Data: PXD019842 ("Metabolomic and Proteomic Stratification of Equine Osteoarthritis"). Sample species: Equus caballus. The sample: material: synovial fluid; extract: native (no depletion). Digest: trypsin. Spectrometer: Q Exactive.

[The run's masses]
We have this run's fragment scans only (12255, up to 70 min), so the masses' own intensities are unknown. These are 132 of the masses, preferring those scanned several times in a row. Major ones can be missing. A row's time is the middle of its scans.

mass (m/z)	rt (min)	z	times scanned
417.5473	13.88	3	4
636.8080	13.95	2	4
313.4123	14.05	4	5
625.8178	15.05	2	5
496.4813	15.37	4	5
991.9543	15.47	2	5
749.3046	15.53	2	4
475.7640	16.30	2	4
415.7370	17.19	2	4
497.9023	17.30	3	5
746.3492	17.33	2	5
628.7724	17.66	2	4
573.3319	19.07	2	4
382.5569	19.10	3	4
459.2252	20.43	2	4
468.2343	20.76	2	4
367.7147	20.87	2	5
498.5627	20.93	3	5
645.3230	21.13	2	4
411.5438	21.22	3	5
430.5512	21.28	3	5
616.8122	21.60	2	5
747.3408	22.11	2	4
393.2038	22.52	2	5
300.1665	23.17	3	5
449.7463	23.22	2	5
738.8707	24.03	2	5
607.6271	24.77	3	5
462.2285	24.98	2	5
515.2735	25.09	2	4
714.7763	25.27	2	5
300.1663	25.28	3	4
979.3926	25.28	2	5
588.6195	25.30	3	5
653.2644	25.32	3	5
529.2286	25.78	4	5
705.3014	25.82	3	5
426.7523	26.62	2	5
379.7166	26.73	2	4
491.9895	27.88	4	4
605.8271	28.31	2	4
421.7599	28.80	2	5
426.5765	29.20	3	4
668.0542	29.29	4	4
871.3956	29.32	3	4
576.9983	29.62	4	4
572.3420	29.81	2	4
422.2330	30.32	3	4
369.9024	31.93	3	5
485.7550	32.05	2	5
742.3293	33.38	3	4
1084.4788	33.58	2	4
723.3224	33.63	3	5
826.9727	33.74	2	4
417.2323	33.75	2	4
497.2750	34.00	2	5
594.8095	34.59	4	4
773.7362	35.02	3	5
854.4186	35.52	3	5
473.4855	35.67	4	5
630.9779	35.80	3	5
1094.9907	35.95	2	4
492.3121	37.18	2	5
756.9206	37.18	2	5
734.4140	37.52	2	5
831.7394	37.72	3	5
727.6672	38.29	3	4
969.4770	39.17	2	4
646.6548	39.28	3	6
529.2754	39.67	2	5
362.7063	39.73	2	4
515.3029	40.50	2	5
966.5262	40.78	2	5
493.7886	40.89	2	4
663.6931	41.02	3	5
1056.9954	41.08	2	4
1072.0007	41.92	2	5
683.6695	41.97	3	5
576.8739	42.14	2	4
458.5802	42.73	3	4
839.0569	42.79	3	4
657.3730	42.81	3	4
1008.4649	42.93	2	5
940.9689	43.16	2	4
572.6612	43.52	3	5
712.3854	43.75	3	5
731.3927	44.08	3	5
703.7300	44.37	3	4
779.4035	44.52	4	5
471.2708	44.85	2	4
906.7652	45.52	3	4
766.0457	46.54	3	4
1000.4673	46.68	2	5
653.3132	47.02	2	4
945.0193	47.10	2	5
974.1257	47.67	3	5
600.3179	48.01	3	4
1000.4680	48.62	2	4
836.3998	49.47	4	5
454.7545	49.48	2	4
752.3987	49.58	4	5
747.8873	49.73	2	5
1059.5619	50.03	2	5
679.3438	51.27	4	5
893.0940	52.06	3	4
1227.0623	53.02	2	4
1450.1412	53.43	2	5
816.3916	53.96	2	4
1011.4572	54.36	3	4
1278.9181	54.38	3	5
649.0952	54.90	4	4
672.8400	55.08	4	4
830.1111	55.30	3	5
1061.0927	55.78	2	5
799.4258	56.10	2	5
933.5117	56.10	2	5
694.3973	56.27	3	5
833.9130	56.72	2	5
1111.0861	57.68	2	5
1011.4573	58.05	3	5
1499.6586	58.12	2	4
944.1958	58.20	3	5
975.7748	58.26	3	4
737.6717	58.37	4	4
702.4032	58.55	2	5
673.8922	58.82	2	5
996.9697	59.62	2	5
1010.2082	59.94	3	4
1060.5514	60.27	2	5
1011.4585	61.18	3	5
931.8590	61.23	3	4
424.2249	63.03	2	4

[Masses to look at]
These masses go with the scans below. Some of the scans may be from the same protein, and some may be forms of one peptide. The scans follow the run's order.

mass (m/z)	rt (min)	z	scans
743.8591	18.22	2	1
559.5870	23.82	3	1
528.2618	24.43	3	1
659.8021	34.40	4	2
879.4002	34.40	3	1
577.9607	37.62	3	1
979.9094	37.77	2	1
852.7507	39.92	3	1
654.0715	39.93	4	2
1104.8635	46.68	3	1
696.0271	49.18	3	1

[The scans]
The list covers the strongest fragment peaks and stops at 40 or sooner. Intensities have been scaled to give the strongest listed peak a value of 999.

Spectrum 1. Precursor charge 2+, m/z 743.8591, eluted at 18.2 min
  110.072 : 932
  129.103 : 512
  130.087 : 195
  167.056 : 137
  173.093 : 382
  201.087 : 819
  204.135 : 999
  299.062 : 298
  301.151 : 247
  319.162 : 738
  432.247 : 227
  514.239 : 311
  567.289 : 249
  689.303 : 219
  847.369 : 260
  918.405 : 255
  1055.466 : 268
Peak assignments:
ion	m/z
y2 +GK	204.135
y3 +N[Deamidated]	319.162
y4 +L	432.247
b2 +AE	201.087
b8	847.369
b9 +A	918.405
b10 +H	1055.466
y1-H2O	129.103
y1-NH3	130.087
y3-H2O	301.151
a2	173.093
immonium H	110.072
Possible sequences:
1. AELSGHHDAHLN[Deamidated]GK, 0.75

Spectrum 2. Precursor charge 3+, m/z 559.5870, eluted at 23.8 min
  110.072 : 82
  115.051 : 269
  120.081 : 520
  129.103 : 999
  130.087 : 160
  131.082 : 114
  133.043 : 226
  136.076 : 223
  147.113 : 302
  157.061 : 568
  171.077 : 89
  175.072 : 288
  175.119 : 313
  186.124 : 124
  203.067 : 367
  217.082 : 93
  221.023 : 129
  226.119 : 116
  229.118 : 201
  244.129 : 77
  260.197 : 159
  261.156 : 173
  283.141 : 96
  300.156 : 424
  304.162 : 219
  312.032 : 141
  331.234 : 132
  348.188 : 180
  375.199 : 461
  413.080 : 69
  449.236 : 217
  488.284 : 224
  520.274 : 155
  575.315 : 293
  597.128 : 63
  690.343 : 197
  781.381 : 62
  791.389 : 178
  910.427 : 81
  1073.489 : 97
Peak assignments:
ion	m/z
y1 +K	147.113
y2 +N	261.156
y2++	131.082
y3 +S	348.188
y4 +T	449.236
y5 +A	520.274
y7 +NF	781.381
y8 +E	910.427
y9 +Y	1073.489
b2 +SD	203.067
y1-H2O	129.103
y1-NH3	130.087
y2-NH3	244.129
a2	175.072
immonium F	120.081
immonium Y	136.076
Possible sequences:
1. SDTN[Deamidated]GKYENFATSNK, 0.90

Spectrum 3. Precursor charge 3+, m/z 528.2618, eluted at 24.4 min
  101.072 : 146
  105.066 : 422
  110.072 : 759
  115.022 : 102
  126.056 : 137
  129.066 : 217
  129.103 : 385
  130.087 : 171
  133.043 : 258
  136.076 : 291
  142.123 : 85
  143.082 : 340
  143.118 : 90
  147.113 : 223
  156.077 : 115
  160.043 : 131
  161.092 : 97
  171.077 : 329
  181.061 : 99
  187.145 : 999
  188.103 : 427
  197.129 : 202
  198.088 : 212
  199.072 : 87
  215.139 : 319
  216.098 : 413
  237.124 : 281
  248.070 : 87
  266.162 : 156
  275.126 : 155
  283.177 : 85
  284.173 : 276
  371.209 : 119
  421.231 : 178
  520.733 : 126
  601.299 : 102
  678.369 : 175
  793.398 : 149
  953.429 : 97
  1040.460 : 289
Peak assignments:
ion	m/z
y1 +K	147.113
y2 +H	284.173
y3 +H	421.231
y6 +GSL	678.369
y7 +D	793.398
y8 +C[Carbamidomethyl]	953.429
y9 +S	1040.460
y9++	520.733
b2 +NT	216.098
y1-H2O	129.103
y1-NH3	130.087
y2-H2O	266.162
b2-H2O	198.088
b2-NH3	199.072
a2	188.103
immonium H	110.072
immonium C(cam)	133.043
Possible sequences:
1. NTLTLSC[Carbamidomethyl]DGSLHHK, 0.99

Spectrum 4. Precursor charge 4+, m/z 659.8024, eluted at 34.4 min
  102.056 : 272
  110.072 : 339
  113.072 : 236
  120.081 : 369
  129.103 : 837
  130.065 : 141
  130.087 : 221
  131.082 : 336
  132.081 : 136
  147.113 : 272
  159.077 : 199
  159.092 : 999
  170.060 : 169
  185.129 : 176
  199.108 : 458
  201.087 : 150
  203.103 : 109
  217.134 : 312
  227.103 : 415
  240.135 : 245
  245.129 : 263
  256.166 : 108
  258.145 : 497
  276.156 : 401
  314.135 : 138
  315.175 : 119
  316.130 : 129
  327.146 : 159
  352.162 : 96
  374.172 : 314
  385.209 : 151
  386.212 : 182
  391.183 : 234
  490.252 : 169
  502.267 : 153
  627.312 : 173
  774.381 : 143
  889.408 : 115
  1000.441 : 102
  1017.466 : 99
Peak assignments:
ion	m/z
y1 +K	147.113
y2 +E	276.156
y3 +D	391.183
y4 +V	490.252
y5 +H	627.312
y6 +F	774.381
y7 +D	889.408
y8 +Q	1017.466
b2 +GT	159.077
y1-H2O	129.103
y1-NH3	130.087
y2-H2O	258.145
y8-NH3	1000.441
b3-H2O	327.146
a2	131.082
EP-CO internal	199.108
TT internal	203.103
PF-CO internal	217.134
EP internal	227.103
PF internal	245.129
PES internal	314.135
WE internal	316.130
HVD internal	352.162
PFE internal	374.172
EKPF internal	502.267
immonium E	102.056
immonium H	110.072
immonium F	120.081
immonium W	159.092
Possible sequences:
1. GTWEKPFEPESTTEQDFHVDEK, 0.90

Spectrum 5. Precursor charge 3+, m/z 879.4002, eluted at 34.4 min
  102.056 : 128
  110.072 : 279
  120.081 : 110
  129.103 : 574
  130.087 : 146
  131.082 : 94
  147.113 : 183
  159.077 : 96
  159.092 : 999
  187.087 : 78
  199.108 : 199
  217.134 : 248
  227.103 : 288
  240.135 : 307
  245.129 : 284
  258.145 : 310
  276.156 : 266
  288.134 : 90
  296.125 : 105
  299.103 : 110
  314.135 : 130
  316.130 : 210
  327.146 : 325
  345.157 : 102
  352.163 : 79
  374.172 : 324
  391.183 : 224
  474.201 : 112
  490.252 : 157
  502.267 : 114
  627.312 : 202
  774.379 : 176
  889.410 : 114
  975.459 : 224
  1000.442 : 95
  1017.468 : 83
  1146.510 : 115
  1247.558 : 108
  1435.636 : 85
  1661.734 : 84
The same neutral mass as scan 4, in a different charge state and at about the same time. Shared peaks include that scan's y1, y2, y3, y4, y5, y6, y7 and y8.
Peak assignments:
ion	m/z
y1 +K	147.113
y2 +E	276.156
y3 +D	391.183
y4 +V	490.252
y5 +H	627.312
y6 +F	774.379
y7 +D	889.410
y8 +Q	1017.468
y9 +E	1146.510
y10 +T	1247.558
y12 +ST	1435.636
y14 +PE	1661.734
b2 +GT	159.077
b3 +W	345.157
b4 +E	474.201
b8	975.459
y1-H2O	129.103
y1-NH3	130.087
y2-H2O	258.145
y8-NH3	1000.442
b3-H2O	327.146
a2	131.082
EP-CO internal	199.108
PF-CO internal	217.134
EP internal	227.103
PF internal	245.129
TW internal	288.134
PES-H2O internal	296.125
PES internal	314.135
WE internal	316.130
HVD internal	352.163
PFE internal	374.172
EKPF internal	502.267
immonium E	102.056
immonium H	110.072
immonium F	120.081
immonium W	159.092
Possible sequences:
1. GTWEKPFEPESTTEQDFHVDEK, 0.99

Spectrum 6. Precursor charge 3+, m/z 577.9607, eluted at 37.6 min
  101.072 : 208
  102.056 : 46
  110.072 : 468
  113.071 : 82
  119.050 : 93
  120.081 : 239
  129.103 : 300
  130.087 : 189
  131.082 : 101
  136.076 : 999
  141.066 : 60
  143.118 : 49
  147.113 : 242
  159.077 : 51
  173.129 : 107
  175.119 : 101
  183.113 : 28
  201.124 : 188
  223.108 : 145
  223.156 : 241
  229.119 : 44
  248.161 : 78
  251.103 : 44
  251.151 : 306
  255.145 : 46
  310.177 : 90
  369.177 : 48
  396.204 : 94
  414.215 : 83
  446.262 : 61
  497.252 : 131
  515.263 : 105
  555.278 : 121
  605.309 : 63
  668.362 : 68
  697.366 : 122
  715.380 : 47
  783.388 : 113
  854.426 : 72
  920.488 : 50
Peak assignments:
ion	m/z
y1 +K	147.113
y2 +Y	310.177
y5 +SAS	555.278
y6 +L	668.362
y7 +D	783.388
y8 +A	854.426
b2 +HI	251.151
b3 +Y	414.215
b4 +T	515.263
b6 +IS	715.380
y1-H2O	129.103
y1-NH3	130.087
b3-H2O	396.204
b4-H2O	497.252
b6-H2O	697.366
a2	223.156
SA-CO internal	131.082
SA-H2O internal	141.066
SA internal	159.077
IS-CO internal	173.129
IS-H2O internal	183.113
IS internal	201.124
SY-CO internal	223.108
DL internal	229.119
SY internal	251.103
immonium H	110.072
immonium Y	136.076
Possible sequences:
1. HIYTISYADLSASYK, 0.99

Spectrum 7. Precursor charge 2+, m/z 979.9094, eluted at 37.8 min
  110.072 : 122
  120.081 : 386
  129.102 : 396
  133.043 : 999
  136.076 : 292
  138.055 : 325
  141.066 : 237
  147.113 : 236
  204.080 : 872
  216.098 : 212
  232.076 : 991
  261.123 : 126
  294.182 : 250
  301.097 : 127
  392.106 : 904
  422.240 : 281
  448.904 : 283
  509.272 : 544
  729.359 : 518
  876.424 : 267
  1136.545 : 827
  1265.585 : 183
Peak assignments:
ion	m/z
y1 +K	147.113
y2 +F	294.182
y4 +GA	422.240
y5 +S	509.272
y7 +GY	729.359
y8 +F	876.424
y10 +PY	1136.545
y11 +E	1265.585
b2 +C[Carbamidomethyl]A	232.076
b3 +C[Carbamidomethyl]	392.106
y1-H2O	129.102
a1	133.043
a2	204.080
SQ internal	216.098
PY internal	261.123
immonium F	120.081
immonium Y	136.076
Possible sequences:
1. C[Carbamidomethyl]AC[Carbamidomethyl]SSQEPYFGYSGAFK, 0.99

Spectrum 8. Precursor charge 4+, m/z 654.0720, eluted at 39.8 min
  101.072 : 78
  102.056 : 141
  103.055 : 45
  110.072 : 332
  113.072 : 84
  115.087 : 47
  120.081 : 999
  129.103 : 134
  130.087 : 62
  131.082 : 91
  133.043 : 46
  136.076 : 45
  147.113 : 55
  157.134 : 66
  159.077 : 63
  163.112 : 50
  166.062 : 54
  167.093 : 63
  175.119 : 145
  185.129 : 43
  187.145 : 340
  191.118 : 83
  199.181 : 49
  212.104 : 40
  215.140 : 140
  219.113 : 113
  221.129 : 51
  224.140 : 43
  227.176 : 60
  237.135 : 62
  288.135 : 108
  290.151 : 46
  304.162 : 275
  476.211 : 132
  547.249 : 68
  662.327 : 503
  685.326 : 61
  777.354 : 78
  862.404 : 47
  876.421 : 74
Peak assignments:
ion	m/z
y1 +R	175.119
y5	662.327
y6 +D	777.354
y7 +V	876.421
y13++	862.404
b2 +GT	159.077
b3-H2O	288.135
a2	131.082
AL-CO internal	157.134
AL internal	185.129
FA-CO internal	191.118
FA internal	219.113
FAA internal	290.151
immonium E	102.056
immonium H	110.072
immonium F	120.081
immonium C(cam)	133.043
Possible sequences:
1. GTFAALSELHC[Carbamidomethyl]DKLH[Carbamidomethyl]VDPENFR, 0.15
2. GTFAALSELH[Carbamidomethyl]C[Carbamidomethyl]DKLHVDPENFR, 0.15
3. GTFAALSELHC[Carbamidomethyl]DK[Carbamidomethyl]LHVDPENFR, 0.05
The fragments leave the site open.

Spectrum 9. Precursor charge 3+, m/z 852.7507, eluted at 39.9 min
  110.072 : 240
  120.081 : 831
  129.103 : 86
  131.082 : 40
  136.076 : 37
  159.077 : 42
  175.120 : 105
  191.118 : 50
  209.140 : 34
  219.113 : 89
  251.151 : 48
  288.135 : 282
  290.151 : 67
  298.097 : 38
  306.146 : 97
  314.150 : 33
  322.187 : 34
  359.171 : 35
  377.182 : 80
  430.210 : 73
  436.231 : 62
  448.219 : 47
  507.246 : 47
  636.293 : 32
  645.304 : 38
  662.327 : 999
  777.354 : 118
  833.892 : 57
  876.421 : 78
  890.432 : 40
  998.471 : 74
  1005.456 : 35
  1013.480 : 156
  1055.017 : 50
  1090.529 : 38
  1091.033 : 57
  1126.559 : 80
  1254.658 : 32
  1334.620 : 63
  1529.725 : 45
Peak assignments:
ion	m/z
y1 +R	175.120
y2 +F	322.187
y3 +N	436.231
y5 +PE	662.327
y6 +D	777.354
y7 +V	876.421
y8 +H	1013.480
y8++	507.246
y9 +L	1126.559
y10 +K	1254.658
y12 +C[Carbamidomethyl]D	1529.725
y13++ +H	833.892
y16++ +SEL	998.471
y17++ +L	1055.017
y18++ +A	1090.529
b2 +GT	159.077
b3 +F	306.146
b4 +A	377.182
b5 +A	448.219
y5-NH3	645.304
b3-H2O	288.135
b4-H2O	359.171
b5-H2O	430.210
a2	131.082
FA-CO internal	191.118
FA internal	219.113
LH internal	251.151
FAA internal	290.151
HC[Carbamidomethyl] internal	298.097
immonium H	110.072
immonium F	120.081
y18++ iso1	1091.033
Possible sequences:
1. GTFAALSELHC[Carbamidomethyl]DKLHVDPENFR, 0.99

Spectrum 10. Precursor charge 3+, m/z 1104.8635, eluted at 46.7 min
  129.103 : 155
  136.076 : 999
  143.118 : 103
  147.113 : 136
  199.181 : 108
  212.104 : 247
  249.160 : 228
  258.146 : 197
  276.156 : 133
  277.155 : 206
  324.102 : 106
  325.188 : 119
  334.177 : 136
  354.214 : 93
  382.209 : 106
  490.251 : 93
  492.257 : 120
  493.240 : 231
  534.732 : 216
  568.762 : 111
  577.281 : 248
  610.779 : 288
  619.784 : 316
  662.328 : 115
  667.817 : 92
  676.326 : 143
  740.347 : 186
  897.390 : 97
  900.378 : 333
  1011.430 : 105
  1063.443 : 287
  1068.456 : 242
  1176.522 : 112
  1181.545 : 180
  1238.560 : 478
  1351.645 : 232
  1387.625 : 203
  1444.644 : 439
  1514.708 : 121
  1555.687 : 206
Peak assignments:
ion	m/z
y1 +K	147.113
y2 +E	276.156
y4 +DV	490.251
y5 +S	577.281
y6 +Y	740.347
y7 +C[Carbamidomethyl]	900.378
y8 +Y	1063.443
y9 +L	1176.522
y11 +PN	1387.625
y12 +G	1444.644
b3 +SLG	258.146
b5 +PH	492.257
b9	897.390
b10 +N	1011.430
b11 +G	1068.456
b11++	534.732
b12 +L	1181.545
b13 +G	1238.560
b13++	619.784
b14 +L	1351.645
b14++	676.326
b15 +Y	1514.708
y1-H2O	129.103
y13-NH3	1555.687
b13-H2O++	610.779
b14-NH3++	667.817
PN internal	212.104
LY-CO internal	249.160
LY internal	277.155
YC[Carbamidomethyl] internal	324.102
PNL internal	325.188
GLY internal	334.177
GPNL internal	382.209
immonium Y	136.076
Possible sequences:
1. SLGPHSC[Carbamidomethyl]SANGLGLYLIQGPNLYC[Carbamidomethyl]YSDVEK, 0.99

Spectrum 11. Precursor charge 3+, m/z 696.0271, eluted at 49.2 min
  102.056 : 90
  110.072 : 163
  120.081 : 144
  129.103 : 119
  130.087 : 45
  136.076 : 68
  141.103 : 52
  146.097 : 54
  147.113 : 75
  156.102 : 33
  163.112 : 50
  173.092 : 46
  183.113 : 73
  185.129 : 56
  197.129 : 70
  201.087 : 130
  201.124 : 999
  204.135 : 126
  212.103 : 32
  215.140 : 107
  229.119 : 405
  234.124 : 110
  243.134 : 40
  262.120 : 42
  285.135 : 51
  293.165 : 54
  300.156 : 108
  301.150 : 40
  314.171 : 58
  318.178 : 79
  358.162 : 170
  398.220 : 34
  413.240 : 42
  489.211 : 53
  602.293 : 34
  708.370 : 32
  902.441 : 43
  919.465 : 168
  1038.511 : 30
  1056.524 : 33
Peak assignments:
ion	m/z
y1 +K	147.113
y2 +G	204.135
y3 +N	318.178
y6 +YNI	708.370
y8 +PN	919.465
y9 +H	1056.524
b2 +DL	229.119
b3 +E	358.162
y1-H2O	129.103
y1-NH3	130.087
y3-NH3	301.150
y8-NH3	902.441
a2	201.124
AE-CO internal	173.092
IA internal	185.129
AE internal	201.087
PN internal	212.103
LE-CO internal	215.140
LE internal	243.134
FH internal	285.135
AEV internal	300.156
EIA internal	314.171
LFH internal	398.220
IAEV internal	413.240
PNYN internal	489.211
PNYNI internal	602.293
immonium E	102.056
immonium H	110.072
immonium F	120.081
immonium Y	136.076
Possible sequences:
1. DLEIAEVLFHPNYNINGK, 0.99

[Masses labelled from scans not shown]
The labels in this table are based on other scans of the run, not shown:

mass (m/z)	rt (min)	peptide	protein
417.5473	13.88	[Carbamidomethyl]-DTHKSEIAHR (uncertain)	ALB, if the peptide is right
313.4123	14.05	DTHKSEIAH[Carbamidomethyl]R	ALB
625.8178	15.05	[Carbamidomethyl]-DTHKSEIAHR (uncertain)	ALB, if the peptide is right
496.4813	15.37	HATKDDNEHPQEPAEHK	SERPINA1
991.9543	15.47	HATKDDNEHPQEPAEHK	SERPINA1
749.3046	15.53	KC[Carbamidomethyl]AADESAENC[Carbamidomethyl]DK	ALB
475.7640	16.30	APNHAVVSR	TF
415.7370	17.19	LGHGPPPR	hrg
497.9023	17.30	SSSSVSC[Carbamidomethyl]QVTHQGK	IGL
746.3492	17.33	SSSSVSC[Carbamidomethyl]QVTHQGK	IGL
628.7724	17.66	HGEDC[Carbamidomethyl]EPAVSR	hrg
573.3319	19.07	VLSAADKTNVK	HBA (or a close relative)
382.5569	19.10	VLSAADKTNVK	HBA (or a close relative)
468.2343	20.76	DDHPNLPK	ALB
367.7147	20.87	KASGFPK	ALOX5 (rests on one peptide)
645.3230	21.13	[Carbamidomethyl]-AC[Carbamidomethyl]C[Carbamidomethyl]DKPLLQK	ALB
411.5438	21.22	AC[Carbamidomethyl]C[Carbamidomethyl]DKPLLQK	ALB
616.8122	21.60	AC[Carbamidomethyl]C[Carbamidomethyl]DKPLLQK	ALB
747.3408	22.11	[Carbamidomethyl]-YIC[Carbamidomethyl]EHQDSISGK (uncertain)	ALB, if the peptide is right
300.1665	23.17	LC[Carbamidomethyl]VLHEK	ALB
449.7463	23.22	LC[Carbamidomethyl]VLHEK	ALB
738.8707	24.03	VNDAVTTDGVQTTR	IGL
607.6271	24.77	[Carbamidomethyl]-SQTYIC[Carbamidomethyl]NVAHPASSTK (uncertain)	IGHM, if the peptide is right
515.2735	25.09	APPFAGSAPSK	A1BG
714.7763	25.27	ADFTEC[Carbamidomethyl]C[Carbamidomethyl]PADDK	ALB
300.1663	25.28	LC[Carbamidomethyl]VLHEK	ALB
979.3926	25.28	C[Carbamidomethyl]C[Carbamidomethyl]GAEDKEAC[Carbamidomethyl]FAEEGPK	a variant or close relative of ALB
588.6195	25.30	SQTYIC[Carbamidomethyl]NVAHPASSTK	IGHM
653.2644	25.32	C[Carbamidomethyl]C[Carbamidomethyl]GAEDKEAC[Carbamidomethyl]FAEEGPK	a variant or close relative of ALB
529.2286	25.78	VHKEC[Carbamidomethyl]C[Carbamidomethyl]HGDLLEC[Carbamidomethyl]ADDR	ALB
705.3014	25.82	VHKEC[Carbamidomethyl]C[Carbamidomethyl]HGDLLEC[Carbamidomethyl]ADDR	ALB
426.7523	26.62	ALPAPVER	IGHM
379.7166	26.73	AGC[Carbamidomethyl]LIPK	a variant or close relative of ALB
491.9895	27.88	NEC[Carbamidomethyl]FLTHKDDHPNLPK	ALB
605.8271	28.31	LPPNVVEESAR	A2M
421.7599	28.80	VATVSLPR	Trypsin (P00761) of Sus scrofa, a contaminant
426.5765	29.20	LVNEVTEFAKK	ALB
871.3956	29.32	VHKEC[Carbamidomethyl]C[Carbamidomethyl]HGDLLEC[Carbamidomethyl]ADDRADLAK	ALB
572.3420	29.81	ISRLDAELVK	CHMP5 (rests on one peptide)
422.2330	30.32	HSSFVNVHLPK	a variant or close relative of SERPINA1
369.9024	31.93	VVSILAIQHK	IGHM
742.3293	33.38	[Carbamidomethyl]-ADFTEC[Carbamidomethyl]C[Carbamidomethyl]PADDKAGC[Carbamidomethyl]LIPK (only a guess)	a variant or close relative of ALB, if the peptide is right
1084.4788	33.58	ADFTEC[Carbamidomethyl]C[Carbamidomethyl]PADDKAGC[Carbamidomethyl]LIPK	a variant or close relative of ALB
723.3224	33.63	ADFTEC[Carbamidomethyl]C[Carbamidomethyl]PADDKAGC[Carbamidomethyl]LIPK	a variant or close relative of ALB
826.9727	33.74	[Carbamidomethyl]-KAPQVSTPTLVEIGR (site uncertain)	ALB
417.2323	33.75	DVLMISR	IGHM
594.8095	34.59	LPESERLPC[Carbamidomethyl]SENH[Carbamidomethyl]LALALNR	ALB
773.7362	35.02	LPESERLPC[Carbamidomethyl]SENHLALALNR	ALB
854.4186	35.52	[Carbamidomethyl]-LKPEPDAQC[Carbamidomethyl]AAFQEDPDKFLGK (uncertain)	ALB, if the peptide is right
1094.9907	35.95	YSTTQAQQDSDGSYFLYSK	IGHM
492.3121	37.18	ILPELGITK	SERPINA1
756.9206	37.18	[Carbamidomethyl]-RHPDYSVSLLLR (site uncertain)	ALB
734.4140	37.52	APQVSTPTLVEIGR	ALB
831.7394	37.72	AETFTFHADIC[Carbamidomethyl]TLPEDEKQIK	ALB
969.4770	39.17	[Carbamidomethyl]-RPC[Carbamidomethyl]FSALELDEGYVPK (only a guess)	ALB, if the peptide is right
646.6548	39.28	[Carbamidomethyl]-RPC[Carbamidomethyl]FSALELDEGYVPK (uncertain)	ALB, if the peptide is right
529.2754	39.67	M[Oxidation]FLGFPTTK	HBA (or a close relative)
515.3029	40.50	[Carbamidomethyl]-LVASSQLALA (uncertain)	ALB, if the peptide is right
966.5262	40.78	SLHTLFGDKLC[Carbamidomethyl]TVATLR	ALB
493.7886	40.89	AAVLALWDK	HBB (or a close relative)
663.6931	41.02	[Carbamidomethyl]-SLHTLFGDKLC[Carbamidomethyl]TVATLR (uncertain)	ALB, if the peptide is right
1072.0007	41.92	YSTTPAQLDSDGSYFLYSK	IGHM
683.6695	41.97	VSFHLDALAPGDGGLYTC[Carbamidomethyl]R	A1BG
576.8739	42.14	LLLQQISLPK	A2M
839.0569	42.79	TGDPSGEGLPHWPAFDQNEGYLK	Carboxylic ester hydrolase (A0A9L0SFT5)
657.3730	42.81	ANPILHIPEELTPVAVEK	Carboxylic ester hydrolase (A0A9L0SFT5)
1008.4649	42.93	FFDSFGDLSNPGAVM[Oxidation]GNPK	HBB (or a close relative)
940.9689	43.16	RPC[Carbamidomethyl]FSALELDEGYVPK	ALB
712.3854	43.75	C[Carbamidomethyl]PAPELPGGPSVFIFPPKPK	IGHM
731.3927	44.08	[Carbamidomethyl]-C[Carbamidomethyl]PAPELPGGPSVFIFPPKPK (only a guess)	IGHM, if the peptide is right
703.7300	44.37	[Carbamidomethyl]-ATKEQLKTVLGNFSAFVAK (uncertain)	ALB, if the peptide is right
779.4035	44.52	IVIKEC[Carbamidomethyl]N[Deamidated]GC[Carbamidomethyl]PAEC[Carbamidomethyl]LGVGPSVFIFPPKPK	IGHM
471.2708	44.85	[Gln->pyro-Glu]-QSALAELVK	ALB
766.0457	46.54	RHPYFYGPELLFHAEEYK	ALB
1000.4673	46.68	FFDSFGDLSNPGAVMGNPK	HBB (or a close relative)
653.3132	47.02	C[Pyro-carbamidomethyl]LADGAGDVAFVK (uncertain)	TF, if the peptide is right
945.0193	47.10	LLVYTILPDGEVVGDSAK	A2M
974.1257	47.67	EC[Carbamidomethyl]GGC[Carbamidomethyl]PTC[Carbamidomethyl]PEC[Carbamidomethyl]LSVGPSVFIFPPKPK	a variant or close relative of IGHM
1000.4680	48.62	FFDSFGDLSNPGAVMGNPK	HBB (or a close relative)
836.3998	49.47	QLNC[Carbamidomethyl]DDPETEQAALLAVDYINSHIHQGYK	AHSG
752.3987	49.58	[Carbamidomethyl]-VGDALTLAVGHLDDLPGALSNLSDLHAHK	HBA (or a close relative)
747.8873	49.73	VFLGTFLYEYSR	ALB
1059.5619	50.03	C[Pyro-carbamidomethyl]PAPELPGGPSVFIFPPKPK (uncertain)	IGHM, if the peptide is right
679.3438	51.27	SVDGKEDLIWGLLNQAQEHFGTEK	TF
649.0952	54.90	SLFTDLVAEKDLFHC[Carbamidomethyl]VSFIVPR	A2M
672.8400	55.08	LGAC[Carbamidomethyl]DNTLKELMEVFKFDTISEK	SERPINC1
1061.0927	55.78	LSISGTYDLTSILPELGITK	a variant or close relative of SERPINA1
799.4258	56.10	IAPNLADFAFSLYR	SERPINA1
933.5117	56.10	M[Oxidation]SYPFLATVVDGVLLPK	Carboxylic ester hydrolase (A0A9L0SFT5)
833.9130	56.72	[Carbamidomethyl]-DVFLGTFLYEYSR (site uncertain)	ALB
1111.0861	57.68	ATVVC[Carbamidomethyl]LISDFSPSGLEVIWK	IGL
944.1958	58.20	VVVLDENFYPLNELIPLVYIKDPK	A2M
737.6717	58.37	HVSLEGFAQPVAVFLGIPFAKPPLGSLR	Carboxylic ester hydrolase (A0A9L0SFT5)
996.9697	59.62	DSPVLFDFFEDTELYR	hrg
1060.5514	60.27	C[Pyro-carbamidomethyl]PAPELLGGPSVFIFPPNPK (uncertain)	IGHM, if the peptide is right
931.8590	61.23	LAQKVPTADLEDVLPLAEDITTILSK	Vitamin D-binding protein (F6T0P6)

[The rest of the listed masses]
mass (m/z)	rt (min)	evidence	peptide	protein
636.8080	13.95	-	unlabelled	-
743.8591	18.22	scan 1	AELSGHHDAHLN[Deamidated]GK (uncertain)	APOB, if the peptide is right
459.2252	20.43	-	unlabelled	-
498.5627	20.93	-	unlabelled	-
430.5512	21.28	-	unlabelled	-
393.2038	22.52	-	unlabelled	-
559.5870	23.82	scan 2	SDTN[Deamidated]GKYENFATSNK	APOB
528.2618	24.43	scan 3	NTLTLSC[Carbamidomethyl]DGSLHHK	APOB
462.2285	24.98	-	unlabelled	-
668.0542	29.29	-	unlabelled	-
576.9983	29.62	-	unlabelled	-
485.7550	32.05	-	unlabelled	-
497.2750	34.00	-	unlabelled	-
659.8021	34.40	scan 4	GTWEKPFEPESTTEQDFHVDEK	a variant or close relative of SERPINA1
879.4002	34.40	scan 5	GTWEKPFEPESTTEQDFHVDEK	a variant or close relative of SERPINA1
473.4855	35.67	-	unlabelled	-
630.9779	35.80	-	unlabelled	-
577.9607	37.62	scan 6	HIYTISYADLSASYK	APOB
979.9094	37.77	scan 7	C[Carbamidomethyl]AC[Carbamidomethyl]SSQEPYFGYSGAFK	Transferrin (F6PKE1)
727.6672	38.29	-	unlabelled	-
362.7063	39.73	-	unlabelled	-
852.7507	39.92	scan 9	GTFAALSELHC[Carbamidomethyl]DKLHVDPENFR	HBB (or a close relative)
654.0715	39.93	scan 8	GTFAALSELHC[Carbamidomethyl]DKLH[Carbamidomethyl]VDPENFR (only a guess)	HBB (or a close relative), if the peptide is right
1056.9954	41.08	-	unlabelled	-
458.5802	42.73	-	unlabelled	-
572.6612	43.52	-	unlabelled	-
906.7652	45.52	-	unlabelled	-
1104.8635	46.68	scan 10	SLGPHSC[Carbamidomethyl]SANGLGLYLIQGPNLYC[Carbamidomethyl]YSDVEK	HPX
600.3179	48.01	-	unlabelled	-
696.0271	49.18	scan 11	DLEIAEVLFHPNYNINGK	CFB
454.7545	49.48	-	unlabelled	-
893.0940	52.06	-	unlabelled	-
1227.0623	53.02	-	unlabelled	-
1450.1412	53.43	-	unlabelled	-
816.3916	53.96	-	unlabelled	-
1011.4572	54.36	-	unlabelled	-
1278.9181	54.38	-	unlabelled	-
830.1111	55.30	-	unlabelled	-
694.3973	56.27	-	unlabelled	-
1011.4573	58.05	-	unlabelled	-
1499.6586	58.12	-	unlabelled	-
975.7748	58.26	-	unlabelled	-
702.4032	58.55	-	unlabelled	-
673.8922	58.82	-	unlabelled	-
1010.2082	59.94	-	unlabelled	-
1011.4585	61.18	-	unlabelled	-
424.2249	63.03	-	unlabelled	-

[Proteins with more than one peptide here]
- Scans 2, 3 and 6: 3 peptides of Apolipoprotein B (APOB, A0A3Q2HRX3). These scans cover residues 1411-1424, 1566-1580 and 1832-1846 of its 4562 residues. Scan 1 may belong here too.